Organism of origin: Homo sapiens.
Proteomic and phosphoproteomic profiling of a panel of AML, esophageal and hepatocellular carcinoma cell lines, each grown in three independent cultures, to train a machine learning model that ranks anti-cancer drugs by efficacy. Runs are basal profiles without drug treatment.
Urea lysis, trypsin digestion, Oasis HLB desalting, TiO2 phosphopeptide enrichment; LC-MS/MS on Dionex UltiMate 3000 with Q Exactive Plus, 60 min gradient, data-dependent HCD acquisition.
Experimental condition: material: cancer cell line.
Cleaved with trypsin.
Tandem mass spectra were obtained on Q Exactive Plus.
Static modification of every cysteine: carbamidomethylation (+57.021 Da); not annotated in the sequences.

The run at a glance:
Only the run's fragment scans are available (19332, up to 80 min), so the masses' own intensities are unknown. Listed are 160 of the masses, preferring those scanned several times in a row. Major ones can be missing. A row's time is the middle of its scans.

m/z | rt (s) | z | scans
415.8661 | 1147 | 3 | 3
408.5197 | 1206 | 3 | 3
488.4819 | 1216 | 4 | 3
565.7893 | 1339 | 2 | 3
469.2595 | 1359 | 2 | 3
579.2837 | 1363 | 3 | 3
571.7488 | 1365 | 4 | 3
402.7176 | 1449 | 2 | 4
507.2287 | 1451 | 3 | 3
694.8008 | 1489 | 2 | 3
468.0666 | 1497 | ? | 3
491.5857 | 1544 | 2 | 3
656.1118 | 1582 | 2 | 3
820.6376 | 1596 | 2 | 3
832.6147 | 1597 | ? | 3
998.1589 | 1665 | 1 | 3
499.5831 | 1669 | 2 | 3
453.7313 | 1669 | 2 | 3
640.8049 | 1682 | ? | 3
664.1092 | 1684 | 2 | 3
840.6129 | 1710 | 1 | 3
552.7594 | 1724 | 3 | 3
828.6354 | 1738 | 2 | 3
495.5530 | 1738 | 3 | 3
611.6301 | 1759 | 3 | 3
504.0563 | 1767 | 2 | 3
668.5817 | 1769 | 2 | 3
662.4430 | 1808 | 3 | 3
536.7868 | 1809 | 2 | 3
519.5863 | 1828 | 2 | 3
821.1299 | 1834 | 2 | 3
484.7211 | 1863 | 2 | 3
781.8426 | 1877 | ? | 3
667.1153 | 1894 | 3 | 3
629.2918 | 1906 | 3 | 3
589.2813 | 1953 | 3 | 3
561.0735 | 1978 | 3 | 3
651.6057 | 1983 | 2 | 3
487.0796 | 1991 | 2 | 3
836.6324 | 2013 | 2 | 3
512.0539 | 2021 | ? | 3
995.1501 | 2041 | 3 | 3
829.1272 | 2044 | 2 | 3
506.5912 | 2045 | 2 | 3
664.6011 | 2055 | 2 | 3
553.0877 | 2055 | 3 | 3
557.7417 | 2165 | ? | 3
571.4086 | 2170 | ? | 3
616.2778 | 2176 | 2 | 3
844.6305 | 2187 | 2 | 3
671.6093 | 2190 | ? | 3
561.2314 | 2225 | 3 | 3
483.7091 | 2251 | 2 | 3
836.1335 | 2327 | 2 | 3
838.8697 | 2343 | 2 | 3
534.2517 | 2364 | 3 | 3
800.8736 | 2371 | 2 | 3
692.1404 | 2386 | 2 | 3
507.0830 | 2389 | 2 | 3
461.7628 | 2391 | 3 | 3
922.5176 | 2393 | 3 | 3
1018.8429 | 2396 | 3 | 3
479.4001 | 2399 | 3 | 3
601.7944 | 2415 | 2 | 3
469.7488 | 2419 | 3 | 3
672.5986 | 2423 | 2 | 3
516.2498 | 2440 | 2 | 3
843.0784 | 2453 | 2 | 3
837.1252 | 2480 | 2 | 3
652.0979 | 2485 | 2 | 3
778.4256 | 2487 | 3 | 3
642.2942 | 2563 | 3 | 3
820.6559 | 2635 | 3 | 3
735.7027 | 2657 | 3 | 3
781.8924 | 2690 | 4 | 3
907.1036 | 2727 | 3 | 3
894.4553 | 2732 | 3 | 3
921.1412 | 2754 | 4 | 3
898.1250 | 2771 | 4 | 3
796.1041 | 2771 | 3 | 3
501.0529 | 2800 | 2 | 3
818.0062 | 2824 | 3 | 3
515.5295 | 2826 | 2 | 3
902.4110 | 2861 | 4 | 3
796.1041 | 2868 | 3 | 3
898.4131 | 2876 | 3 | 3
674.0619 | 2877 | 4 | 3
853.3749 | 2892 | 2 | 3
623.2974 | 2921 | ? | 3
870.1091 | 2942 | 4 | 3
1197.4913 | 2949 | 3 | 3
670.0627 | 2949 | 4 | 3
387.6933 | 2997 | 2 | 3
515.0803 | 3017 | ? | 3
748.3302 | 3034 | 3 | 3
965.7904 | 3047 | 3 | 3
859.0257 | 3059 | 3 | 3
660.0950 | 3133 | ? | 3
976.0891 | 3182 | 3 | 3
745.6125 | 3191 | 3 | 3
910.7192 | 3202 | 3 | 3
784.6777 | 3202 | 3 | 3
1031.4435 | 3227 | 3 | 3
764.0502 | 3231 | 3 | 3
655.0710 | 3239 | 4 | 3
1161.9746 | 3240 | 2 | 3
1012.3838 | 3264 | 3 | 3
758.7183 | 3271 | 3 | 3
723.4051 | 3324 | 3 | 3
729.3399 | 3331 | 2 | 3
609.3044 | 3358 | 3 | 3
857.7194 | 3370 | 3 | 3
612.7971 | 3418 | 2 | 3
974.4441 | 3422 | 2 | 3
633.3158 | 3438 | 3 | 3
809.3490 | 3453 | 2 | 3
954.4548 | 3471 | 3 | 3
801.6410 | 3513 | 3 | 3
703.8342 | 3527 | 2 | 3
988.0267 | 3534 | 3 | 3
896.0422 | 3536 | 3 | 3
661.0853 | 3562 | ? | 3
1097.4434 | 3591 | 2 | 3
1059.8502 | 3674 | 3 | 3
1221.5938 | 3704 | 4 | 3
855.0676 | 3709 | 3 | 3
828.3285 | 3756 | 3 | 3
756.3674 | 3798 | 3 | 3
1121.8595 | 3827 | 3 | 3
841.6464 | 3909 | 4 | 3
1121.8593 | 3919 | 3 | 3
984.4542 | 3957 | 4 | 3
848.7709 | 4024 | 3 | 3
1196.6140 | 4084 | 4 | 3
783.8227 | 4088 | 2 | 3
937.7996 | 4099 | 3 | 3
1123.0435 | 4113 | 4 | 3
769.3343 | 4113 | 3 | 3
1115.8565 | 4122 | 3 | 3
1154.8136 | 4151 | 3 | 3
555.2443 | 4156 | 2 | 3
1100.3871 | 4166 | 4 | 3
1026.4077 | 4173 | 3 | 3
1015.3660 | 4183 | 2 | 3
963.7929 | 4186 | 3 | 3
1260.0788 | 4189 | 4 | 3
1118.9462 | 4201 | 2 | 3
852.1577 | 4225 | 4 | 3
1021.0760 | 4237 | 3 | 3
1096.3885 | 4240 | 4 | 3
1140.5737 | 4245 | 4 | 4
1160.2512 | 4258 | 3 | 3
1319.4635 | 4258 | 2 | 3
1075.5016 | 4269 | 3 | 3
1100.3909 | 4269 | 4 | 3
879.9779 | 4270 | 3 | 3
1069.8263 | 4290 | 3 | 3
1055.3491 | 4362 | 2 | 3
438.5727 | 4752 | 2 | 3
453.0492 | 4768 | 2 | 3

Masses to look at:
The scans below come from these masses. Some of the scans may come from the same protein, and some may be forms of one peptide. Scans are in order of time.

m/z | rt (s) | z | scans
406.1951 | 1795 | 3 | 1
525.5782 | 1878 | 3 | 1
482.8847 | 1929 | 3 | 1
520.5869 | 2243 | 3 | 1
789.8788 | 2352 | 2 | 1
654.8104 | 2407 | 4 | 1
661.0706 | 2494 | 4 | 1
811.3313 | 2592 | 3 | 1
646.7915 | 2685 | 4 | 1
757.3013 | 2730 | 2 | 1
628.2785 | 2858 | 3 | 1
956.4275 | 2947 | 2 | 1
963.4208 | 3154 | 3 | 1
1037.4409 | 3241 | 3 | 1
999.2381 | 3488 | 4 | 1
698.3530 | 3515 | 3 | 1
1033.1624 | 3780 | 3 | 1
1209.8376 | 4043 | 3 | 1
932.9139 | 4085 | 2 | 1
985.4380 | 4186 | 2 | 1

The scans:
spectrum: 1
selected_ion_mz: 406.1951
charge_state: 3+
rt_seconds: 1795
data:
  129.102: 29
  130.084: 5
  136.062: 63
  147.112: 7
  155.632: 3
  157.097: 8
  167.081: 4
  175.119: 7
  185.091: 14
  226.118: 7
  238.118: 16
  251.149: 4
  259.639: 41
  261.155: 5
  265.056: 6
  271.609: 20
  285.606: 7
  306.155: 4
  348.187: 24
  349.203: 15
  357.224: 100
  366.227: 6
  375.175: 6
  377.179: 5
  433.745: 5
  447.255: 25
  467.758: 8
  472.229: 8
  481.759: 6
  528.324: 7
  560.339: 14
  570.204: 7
Interpretation: SPS[Phospho]PAHIVSNK
Confidence: almost certain, 98%
Source protein: Transcription factor 7-like 2 (TCF7L2, Q9NQB0)
What each peak is: 129.102: y1-H2O, 130.084: y1-NH3, 147.112: y1, 157.097: a2, 167.081: b2-H2O, 185.091: b2, 261.155: y2, 306.155: int. PAH, 348.187: y3, 349.203: y6(2+), 447.255: y4, 467.758: y9-H3PO4(2+), 560.339: y5, 570.204: int. PS[Phospho]PAH

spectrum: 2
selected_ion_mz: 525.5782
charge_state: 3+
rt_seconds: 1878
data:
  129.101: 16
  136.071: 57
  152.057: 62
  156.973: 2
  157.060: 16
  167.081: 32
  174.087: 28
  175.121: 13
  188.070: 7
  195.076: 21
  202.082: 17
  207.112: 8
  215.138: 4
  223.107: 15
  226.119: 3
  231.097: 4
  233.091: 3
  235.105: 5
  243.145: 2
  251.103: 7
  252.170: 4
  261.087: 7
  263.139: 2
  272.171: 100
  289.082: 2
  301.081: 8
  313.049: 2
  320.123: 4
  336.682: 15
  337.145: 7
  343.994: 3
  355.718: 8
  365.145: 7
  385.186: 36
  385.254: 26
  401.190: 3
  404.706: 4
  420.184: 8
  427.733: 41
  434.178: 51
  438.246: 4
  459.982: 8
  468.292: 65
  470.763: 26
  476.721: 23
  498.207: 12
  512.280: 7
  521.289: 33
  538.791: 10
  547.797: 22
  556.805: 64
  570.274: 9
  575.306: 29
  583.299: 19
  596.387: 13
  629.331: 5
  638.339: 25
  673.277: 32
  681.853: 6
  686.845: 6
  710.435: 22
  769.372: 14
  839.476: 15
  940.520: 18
Interpretation: NSYATTENKT[Phospho]LPR
Confidence: almost certain, 99%
Source protein: BAR/IMD domain-containing adapter protein 2 (BAIAP2, Q9UQB8)
What each peak is: 174.087: a2, 175.121: y1, 202.082: b2, 207.112: int. YA-CO, 223.107: int. SY-CO, 231.097: int. TE, 233.091: int. SY-H2O, 235.105: int. YA, 243.145: int. NK, 251.103: int. SY, 272.171: y2, 337.145: a3, 355.718: y6-H3PO4(2+), 365.145: b3, 385.254: y3, 404.706: y6(2+), 468.292: y4-H3PO4, 470.763: y8-H3PO4(2+), 521.289: y9-H3PO4(2+), 556.805: y10-H3PO4(2+), 570.274: y9(2+), 596.387: y5-H3PO4, 638.339: y11-H3PO4(2+), 681.853: y12-H3PO4(2+), 710.435: y6-H3PO4, 839.476: y7-H3PO4, 940.520: y8-H3PO4

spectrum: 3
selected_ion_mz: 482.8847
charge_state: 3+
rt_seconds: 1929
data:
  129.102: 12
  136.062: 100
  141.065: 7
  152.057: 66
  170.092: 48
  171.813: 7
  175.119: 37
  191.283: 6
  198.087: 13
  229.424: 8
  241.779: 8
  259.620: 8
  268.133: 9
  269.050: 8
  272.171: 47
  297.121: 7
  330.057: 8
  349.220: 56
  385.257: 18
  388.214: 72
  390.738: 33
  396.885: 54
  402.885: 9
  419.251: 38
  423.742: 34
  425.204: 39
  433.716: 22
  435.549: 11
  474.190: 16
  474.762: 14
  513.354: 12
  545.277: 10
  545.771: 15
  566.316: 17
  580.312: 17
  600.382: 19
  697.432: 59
Interpretation: TS[Phospho]AQTT[Phospho]PSKIPR
Confidence: about even, 45%
Could also be: T[Phospho]SAQTT[Phospho]PSKIPR (less likely, 25%); TSAQT[Phospho]T[Phospho]PSKIPR (less likely, 15%); TS[Phospho]AQT[Phospho]TPSKIPR (less likely, 5%)
Source protein: Centrosomal protein 43 (CEP43, O95684)
What each peak is (top candidate): 175.119: y1, 269.050: b2, 272.171: y2, 349.220: y6(2+), 385.257: y3, 390.738: y7-H3PO4(2+), 513.354: y4, 545.277: y9-H2O(2+), 545.771: y9-NH3(2+), 600.382: y5, 697.432: y6

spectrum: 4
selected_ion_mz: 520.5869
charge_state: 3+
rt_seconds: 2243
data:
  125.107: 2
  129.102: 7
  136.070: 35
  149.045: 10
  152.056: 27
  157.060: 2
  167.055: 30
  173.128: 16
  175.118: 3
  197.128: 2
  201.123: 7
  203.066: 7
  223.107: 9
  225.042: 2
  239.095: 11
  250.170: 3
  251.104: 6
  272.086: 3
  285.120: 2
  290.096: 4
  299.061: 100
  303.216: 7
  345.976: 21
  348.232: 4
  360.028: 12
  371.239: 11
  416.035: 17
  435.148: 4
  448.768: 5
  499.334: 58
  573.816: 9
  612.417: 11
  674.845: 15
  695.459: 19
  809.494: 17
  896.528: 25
Interpretation: LSDSYSNT[Phospho]LPVRK
Confidence: almost certain, 98%
Source protein: BAR/IMD domain-containing adapter protein 2 (BAIAP2, Q9UQB8)
What each peak is: 129.102: y1-H2O, 173.128: a2, 201.123: b2, 250.170: y4(2+), 272.086: int. SDS-H2O, 290.096: int. SDS, 303.216: y2, 348.232: y6-H3PO4(2+), 448.768: y8-H3PO4(2+), 499.334: y4, 573.816: y10-H3PO4(2+), 612.417: y5, 674.845: y12-H3PO4(2+), 695.459: y6-H3PO4, 809.494: y7-H3PO4, 896.528: y8-H3PO4

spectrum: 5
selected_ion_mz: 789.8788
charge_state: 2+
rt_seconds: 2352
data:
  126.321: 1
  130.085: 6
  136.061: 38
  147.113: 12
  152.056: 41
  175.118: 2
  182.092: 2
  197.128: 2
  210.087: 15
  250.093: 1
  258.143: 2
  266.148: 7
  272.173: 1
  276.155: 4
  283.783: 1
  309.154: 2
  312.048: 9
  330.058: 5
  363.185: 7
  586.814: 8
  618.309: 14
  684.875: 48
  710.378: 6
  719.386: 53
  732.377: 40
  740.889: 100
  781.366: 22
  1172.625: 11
Interpretation: unassigned

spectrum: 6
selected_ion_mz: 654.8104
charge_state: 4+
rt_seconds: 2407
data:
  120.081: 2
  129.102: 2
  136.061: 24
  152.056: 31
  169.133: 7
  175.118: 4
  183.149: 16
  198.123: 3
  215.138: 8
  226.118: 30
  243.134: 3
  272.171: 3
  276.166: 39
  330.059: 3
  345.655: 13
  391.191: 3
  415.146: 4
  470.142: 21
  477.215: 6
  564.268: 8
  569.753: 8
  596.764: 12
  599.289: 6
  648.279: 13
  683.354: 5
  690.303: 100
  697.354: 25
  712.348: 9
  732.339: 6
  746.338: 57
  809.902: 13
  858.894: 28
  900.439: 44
Interpretation: RVS[Phospho]EVEEEKEPVPQPLPSDDTR
Confidence: highly likely, 90%
Source protein: U4/U6.U5 tri-snRNP-associated protein 1 (SART1, O43290)
What each peak is: 120.081: b2-NH3(2+), 175.118: y1, 198.123: int. PQ-CO, 226.118: int. PQ, 276.166: y2, 345.655: y6(2+), 391.191: y3, 415.146: int. PSDD, 599.289: b10-H3PO4(2+), 648.279: b10(2+), 690.303: y6, 697.354: b12-H3PO4(2+), 746.338: b12(2+), 809.902: b14-H3PO4(2+), 858.894: b14(2+), 900.439: y8

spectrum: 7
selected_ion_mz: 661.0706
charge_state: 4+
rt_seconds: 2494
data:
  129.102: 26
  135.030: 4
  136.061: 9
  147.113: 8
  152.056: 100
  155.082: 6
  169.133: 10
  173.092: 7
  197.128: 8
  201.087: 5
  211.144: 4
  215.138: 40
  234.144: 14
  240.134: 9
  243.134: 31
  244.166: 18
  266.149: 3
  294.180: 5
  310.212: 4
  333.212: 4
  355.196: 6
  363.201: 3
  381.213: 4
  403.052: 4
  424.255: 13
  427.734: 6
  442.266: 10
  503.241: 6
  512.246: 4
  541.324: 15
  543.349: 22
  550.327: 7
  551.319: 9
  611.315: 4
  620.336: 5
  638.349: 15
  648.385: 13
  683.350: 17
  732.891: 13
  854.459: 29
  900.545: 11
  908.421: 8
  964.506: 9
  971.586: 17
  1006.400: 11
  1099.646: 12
Interpretation: LEAEEGRNS[Phospho]LS[Phospho]PVQATQKPLVSK
Confidence: highly likely, 90%
Source protein: Ladinin-1 (LAD1, O00515)
What each peak is: 129.102: y1-H2O, 147.113: y1, 215.138: a2, 234.144: y2, 243.134: b2, 310.212: int. PLV, 333.212: y3, 442.266: y8-NH3(2+), 541.324: y10-H2O(2+), 543.349: y5, 550.327: y10(2+), 648.385: y12(2+), 900.545: y8, 971.586: y9, 1099.646: y10

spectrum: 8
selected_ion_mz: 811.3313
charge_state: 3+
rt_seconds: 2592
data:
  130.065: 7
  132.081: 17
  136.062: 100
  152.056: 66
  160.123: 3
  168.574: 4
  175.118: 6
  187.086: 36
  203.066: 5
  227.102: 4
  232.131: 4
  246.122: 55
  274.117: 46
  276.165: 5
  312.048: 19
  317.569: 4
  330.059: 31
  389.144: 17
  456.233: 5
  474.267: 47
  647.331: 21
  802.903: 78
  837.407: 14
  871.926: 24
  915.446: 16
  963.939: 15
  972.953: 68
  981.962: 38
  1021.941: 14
Interpretation: SWDSSS[Phospho]PVDRPEPEAAS[Phospho]PTTR
Confidence: about even, 60%
Could also be: SWDS[Phospho]SSPVDRPEPEAAS[Phospho]PTTR (less likely, 20%); SWDSS[Phospho]SPVDRPEPEAAS[Phospho]PTTR (less likely, 10%)
Source protein: Zinc finger C3HC-type protein 1 (ZC3HC1, Q86WB0)
What each peak is (top candidate): 175.118: y1, 246.122: a2, 274.117: b2, 276.165: y2, 389.144: b3, 456.233: y9-H3PO4(2+), 474.267: y4, 647.331: y12-H3PO4(2+), 802.903: y15-H3PO4(2+)

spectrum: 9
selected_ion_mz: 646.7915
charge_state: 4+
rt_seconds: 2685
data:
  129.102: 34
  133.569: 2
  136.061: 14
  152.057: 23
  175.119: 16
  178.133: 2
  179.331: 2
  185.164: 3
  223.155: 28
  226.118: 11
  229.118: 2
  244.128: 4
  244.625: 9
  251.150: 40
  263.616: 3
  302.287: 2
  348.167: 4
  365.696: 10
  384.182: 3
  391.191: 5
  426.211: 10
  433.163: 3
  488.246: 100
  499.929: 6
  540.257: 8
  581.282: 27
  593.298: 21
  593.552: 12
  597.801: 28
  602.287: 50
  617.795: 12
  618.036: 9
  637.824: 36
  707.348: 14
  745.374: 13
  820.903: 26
Interpretation: HLDVDLDRQS[Phospho]LSS[Phospho]IDKNPSER
Confidence: about even, 50%
Could also be: HLDVDLDRQS[Phospho]LS[Phospho]SIDKNPSER (less likely, 35%); HLDVDLDRQSLS[Phospho]S[Phospho]IDKNPSER (less likely, 5%)
Source protein: Brefeldin A-inhibited guanine nucleotide-exchange protein 2 (ARFGEF2, Q9Y6D5)
What each peak is (top candidate): 175.119: y1, 223.155: a2, 229.118: int. LD, 244.128: y6(3+), 244.625: y4(2+), 251.150: b2, 348.167: b3-H2O, 365.696: y6(2+), 391.191: y3, 488.246: y4, 581.282: b10-H3PO4(2+), 602.287: y5, 637.824: b11-H3PO4(2+)

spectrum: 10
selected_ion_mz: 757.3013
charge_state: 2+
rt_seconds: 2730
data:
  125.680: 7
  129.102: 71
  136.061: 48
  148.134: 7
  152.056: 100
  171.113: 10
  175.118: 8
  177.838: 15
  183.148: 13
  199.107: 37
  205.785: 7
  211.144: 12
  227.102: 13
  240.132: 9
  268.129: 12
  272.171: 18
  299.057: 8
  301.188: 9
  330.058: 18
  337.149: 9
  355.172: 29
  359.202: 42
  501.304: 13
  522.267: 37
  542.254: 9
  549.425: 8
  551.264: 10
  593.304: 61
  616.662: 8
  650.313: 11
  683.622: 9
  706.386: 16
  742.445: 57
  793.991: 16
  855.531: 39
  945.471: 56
Interpretation: TPS[Phospho]SSS[Phospho]TLAYSPR
Confidence: less likely, 20%
Could also be: TPS[Phospho]SS[Phospho]STLAYSPR (less likely, 20%); TPSSS[Phospho]S[Phospho]TLAYSPR (less likely, 10%); TPS[Phospho]S[Phospho]SSTLAYSPR (less likely, 10%)
Source protein: E3 ubiquitin-protein ligase TRAF7 (TRAF7, Q6Q0C0), if the peptide is right
What each peak is (top candidate): 171.113: a2, 175.118: y1, 199.107: b2, 268.129: b3-H3PO4, 272.171: y2, 359.202: y3, 522.267: y4, 593.304: y5, 706.386: y6

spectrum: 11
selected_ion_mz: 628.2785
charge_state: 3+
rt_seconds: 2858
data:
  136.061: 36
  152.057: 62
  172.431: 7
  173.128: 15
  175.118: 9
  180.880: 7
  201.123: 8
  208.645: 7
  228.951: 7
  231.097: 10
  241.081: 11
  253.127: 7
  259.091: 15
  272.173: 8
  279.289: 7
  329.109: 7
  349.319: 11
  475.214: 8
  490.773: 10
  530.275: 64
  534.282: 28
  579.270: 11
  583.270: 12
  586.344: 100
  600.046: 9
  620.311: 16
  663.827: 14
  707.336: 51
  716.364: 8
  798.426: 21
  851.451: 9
Interpretation: EELSSGDSLS[Phospho]PDPWKR
Confidence: highly likely, 85%
Could also be: EELSSGDS[Phospho]LSPDPWKR (less likely, 15%)
Source protein: Afadin (AFDN, P55196)
What each peak is (top candidate): 173.128: int. LS-CO, 175.118: y1, 201.123: int. LS, 231.097: a2, 241.081: b2-H2O, 259.091: b2, 490.773: y8-H3PO4(2+), 534.282: y9-H3PO4(2+), 583.270: y9(2+), 586.344: y4, 620.311: y11-H3PO4(2+), 663.827: y12-H3PO4(2+), 707.336: y13-H3PO4(2+), 798.426: y6

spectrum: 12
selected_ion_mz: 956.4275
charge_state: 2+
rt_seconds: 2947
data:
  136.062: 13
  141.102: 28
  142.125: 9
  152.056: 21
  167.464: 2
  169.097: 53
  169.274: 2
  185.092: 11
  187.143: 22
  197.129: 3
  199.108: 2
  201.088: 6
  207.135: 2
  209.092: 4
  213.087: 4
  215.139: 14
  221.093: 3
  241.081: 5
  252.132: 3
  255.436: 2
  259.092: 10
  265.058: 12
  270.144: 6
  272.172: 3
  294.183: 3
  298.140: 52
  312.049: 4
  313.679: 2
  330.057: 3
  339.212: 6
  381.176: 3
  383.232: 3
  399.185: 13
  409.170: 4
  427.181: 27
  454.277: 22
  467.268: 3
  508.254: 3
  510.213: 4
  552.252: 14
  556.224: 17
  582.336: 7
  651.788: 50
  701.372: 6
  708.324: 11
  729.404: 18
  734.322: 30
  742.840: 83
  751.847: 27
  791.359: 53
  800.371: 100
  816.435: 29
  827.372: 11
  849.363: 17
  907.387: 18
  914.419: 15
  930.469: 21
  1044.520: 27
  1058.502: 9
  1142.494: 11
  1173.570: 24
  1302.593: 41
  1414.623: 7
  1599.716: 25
Interpretation: LTPAEEENNSFQRLS[Phospho]P
Confidence: almost certain, 99%
Source protein: Metaxin-3 (MTX3, Q5HYI7)
What each peak is: 141.102: int. PA-CO, 169.097: int. PA, 185.092: y2-H3PO4, 187.143: a2, 197.129: b2-H2O, 199.108: int. TP, 201.088: int. AE, 215.139: b2, 241.081: int. EE-H2O, 252.132: int. TPA-H2O, 259.092: int. EE, 265.058: y2-H2O, 270.144: int. TPA, 294.183: b3-H2O, 298.140: int. PAE, 383.232: b4, 399.185: int. TPAE, 427.181: int. PAEE, 454.277: y4-H3PO4, 552.252: y4, 556.224: int. PAEEE, 582.336: y5-H3PO4, 729.404: y6-H3PO4, 751.847: y13-H3PO4(2+), 800.371: y14-H3PO4(2+), 816.435: y7-H3PO4, 827.372: y6, 849.363: y14(2+), 914.419: y7, 930.469: y8-H3PO4, 1044.520: y9-H3PO4, 1142.494: y9, 1173.570: y10-H3PO4, 1302.593: y11-H3PO4, 1599.716: y14-H3PO4

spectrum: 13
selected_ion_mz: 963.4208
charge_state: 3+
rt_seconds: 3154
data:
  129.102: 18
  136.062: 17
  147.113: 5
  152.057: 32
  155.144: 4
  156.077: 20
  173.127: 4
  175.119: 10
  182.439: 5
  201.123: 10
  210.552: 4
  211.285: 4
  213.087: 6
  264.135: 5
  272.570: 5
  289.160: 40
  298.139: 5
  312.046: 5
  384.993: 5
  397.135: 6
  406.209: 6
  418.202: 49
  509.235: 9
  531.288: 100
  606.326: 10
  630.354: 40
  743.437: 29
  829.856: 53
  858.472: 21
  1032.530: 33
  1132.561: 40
Interpretation: LTGPPSAGPGPAEPDS[Phospho]DDDSSDLVIENR
Confidence: highly likely, 85%
Source protein: Partitioning defective 6 homolog alpha (PARD6A, Q9NPB6)
What each peak is: 175.119: y1, 213.087: int. PD, 289.160: y2, 298.139: int. PAE, 418.202: y3, 531.288: y4, 606.326: b7-H2O, 630.354: y5, 743.437: y6, 829.856: y15-H3PO4(2+), 858.472: y7, 1032.530: y9, 1132.561: b13

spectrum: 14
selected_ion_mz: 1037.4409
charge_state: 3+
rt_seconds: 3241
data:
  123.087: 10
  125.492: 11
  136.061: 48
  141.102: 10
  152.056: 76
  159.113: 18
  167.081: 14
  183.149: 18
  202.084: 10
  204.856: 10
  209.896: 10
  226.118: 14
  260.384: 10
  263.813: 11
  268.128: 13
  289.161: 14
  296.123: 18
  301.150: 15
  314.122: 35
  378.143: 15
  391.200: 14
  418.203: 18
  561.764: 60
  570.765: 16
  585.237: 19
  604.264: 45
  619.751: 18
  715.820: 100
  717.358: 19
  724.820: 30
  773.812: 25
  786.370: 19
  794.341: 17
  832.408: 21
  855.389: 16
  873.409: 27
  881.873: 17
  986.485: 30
Interpretation: NSVDTATSSSLSTPSEPLS[Phospho]PTSS[Phospho]LGEERN
Confidence: more likely than not, 75%
Could also be: NSVDTATSSSLSTPSEPLS[Phospho]PTS[Phospho]SLGEERN (less likely, 5%)
Source protein: Glycogen [starch] synthase, muscle (GYS1, P13807), if the peptide is right
What each peak is (top candidate): 202.084: b2, 289.161: y2, 301.150: b3, 378.143: int. PLS[Phospho], 418.203: y3, 585.237: y10(2+), 604.264: y5, 619.751: y11-H3PO4(2+), 717.358: y6, 724.820: y13-H3PO4(2+), 773.812: y13(2+), 786.370: y7-H3PO4, 873.409: y8-H3PO4

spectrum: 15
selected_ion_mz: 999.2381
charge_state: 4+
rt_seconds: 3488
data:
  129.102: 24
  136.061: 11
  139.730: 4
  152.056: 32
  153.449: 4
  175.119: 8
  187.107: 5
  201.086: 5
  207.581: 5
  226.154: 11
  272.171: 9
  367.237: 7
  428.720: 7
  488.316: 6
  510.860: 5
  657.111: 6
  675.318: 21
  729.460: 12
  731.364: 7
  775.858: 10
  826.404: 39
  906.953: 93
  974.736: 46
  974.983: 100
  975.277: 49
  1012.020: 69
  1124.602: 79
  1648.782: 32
Interpretation: [Gln->pyro-Glu]-QASASERLPS[Phospho]VEEAEVPKPLPPASKDEDEDIQSILR
Confidence: about even, 50%
Source protein: Ladinin-1 (LAD1, O00515), if the peptide is right
What each peak is: 175.119: y1, 201.086: int. EA, 226.154: int. PK, 488.316: y4, 675.318: b13-H3PO4(2+), 729.460: y6, 826.404: b8, 906.953: y16(2+), 974.736: p-H3PO4(4+), 974.983: p-H3PO4(4+) 13C, 1012.020: y18(2+), 1124.602: y20(2+), 1648.782: b16-H3PO4

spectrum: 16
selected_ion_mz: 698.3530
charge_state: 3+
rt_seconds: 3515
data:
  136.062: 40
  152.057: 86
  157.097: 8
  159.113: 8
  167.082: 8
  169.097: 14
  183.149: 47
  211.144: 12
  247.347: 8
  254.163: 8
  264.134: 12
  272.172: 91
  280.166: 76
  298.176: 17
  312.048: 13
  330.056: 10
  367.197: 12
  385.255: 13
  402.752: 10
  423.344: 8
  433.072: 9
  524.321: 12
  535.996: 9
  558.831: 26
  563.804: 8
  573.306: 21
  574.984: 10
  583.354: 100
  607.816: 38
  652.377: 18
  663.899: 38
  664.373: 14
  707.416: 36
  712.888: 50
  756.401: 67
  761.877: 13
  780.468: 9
Interpretation: VSSPLSPLS[Phospho]PGIKS[Phospho]PTIPR
Confidence: almost certain, 99%
Source protein: CTTNBP2 N-terminal-like protein (CTTNBP2NL, Q9P2B4)
What each peak is: 159.113: a2, 169.097: b2-H2O, 183.149: int. PL-CO, 211.144: int. PL, 254.163: y2-H2O, 272.172: y2, 280.166: int. SPL-H2O, 298.176: int. SPL, 385.255: y3, 524.321: y10-H3PO4(2+), 573.306: y10(2+), 583.354: y5, 607.816: y11-H3PO4(2+), 652.377: y6-H3PO4, 712.888: y13-H3PO4(2+), 756.401: y14-H3PO4(2+), 761.877: y13(2+), 780.468: y7-H3PO4

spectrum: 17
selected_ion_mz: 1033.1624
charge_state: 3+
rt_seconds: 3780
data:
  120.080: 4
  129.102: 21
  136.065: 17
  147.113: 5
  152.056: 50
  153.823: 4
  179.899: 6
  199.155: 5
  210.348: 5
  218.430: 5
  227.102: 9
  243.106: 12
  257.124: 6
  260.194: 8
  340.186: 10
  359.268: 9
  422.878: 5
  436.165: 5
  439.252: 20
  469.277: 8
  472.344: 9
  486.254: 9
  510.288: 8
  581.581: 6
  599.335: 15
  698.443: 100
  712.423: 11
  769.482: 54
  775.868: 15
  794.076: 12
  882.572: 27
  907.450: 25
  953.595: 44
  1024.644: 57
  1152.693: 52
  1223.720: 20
Interpretation: IKEEVLS[Phospho]ES[Phospho]EAENQQAGAAALAPEIVIK
Confidence: highly likely, 90%
Source protein: Anaphase-promoting complex subunit 4 (ANAPC4, Q9UJX5)
What each peak is: 129.102: y1-H2O, 147.113: y1, 227.102: int. PE, 243.106: int. NQ, 257.124: int. QQ, 260.194: y2, 340.186: int. PEI, 359.268: y3, 439.252: int. PEIV, 472.344: y4, 486.254: int. KEEV, 599.335: b5, 698.443: y6, 712.423: b6, 769.482: y7, 882.572: y8, 953.595: y9, 1024.644: y10, 1152.693: y12, 1223.720: y13

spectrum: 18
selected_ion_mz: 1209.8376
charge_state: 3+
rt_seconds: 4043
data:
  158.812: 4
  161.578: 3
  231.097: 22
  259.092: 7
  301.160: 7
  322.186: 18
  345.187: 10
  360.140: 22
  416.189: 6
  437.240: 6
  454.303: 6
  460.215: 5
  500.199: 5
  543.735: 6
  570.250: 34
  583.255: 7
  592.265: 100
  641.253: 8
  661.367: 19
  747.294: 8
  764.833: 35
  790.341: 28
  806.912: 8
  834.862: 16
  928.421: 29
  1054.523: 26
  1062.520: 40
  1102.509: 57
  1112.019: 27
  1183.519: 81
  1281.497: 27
Interpretation: LGLGIDEDDPTADDTSAAVTEEMPPLEGDDDTS[Phospho]R
Confidence: less likely, 35%
Could also be: LGLGIDEDDPTADDTSAAVTEEMPPLEGDDDT[Phospho]SR (less likely, 25%)
Source protein: Heat shock protein HSP 90-alpha (HSP90AA1, P07900), if the peptide is right
What each peak is (top candidate): 231.097: int. TE, 259.092: int. EE, 345.187: y3-H3PO4, 360.140: int. TEE, 437.240: int. PPLE, 454.303: b5, 460.215: y4-H3PO4, 500.199: int. PTADD, 543.735: y10-H3PO4(2+), 592.265: y11-H3PO4(2+), 641.253: y11(2+), 747.294: y7-H3PO4, 928.421: b9, 1183.519: y11-H3PO4, 1281.497: y11

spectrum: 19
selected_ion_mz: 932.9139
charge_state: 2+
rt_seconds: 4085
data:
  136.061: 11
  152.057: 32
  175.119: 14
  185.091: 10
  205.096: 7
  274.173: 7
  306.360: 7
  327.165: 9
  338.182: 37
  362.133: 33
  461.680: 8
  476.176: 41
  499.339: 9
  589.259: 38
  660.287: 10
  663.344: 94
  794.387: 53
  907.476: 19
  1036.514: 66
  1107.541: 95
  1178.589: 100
Interpretation: S[Phospho]YENLAAEIMPVEYR
Confidence: almost certain, 99%
Source protein: Protein Hook homolog 1 (HOOK1, Q9UJC3)
What each peak is: 175.119: y1, 338.182: y2, 362.133: b3-H3PO4, 476.176: b4-H3PO4, 589.259: b5-H3PO4, 663.344: y5, 794.387: y6, 907.476: y7, 1036.514: y8, 1107.541: y9, 1178.589: y10

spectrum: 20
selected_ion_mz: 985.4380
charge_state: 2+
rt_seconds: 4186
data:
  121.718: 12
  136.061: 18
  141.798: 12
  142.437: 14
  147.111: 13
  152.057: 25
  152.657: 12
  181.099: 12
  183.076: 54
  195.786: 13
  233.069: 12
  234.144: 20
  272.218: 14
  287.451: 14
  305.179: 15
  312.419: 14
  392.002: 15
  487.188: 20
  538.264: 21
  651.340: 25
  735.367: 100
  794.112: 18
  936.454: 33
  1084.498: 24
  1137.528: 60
Interpretation: [Acetyl]-S[Phospho]AIQNLHSFDPFADASK
Confidence: almost certain, 99%
Source protein: Eukaryotic translation initiation factor 1 (EIF1, P41567)
What each peak is: 147.111: y1, 183.076: b2-H3PO4, 234.144: y2, 305.179: y3, 538.264: b5-H3PO4, 651.340: b6-H3PO4, 735.367: y7, 936.454: p-H3PO4(2+), 1084.498: y10, 1137.528: b10-H3PO4

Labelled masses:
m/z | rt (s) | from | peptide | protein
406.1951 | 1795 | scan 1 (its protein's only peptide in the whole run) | SPS[Phospho]PAHIVSNK | TCF7L2 (rests on one peptide)
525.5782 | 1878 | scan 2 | NSYATTENKT[Phospho]LPR | BAIAP2
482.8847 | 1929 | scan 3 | TS[Phospho]AQTT[Phospho]PSKIPR (site uncertain) | CEP43
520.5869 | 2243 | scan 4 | LSDSYSNT[Phospho]LPVRK | BAIAP2
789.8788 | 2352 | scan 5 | unlabelled | -
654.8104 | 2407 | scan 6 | RVS[Phospho]EVEEEKEPVPQPLPSDDTR | SART1
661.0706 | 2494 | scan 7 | LEAEEGRNS[Phospho]LS[Phospho]PVQATQKPLVSK | LAD1
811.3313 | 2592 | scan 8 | SWDSSS[Phospho]PVDRPEPEAAS[Phospho]PTTR (site uncertain) | ZC3HC1
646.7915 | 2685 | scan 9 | HLDVDLDRQS[Phospho]LSS[Phospho]IDKNPSER (site uncertain) | ARFGEF2
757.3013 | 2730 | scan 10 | TPS[Phospho]SSS[Phospho]TLAYSPR (only a guess) | TRAF7, if the peptide is right
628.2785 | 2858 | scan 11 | EELSSGDSLS[Phospho]PDPWKR (site uncertain) | AFDN
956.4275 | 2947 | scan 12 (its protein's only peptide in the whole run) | LTPAEEENNSFQRLS[Phospho]P | MTX3 (rests on one peptide)
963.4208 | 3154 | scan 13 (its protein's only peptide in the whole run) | LTGPPSAGPGPAEPDS[Phospho]DDDSSDLVIENR | PARD6A (rests on one peptide)
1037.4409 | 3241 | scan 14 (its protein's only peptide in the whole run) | NSVDTATSSSLSTPSEPLS[Phospho]PTSS[Phospho]LGEERN (uncertain) | GYS1, if the peptide is right (rests on one peptide)
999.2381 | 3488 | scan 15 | [Gln->pyro-Glu]-QASASERLPS[Phospho]VEEAEVPKPLPPASKDEDEDIQSILR (uncertain) | LAD1, if the peptide is right
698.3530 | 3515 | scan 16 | VSSPLSPLS[Phospho]PGIKS[Phospho]PTIPR | CTTNBP2NL
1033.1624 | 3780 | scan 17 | IKEEVLS[Phospho]ES[Phospho]EAENQQAGAAALAPEIVIK | ANAPC4
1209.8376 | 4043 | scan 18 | LGLGIDEDDPTADDTSAAVTEEMPPLEGDDDTS[Phospho]R (only a guess) | HSP90AA1, if the peptide is right
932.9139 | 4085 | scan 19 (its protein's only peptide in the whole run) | S[Phospho]YENLAAEIMPVEYR | HOOK1 (rests on one peptide)
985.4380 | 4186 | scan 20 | [Acetyl]-S[Phospho]AIQNLHSFDPFADASK | EIF1

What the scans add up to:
- Scans 2 and 4: 2 peptides of BAR/IMD domain-containing adapter protein 2 (BAIAP2, Q9UQB8). These scans cover residues 333-345 and 351-363 of its 552 residues.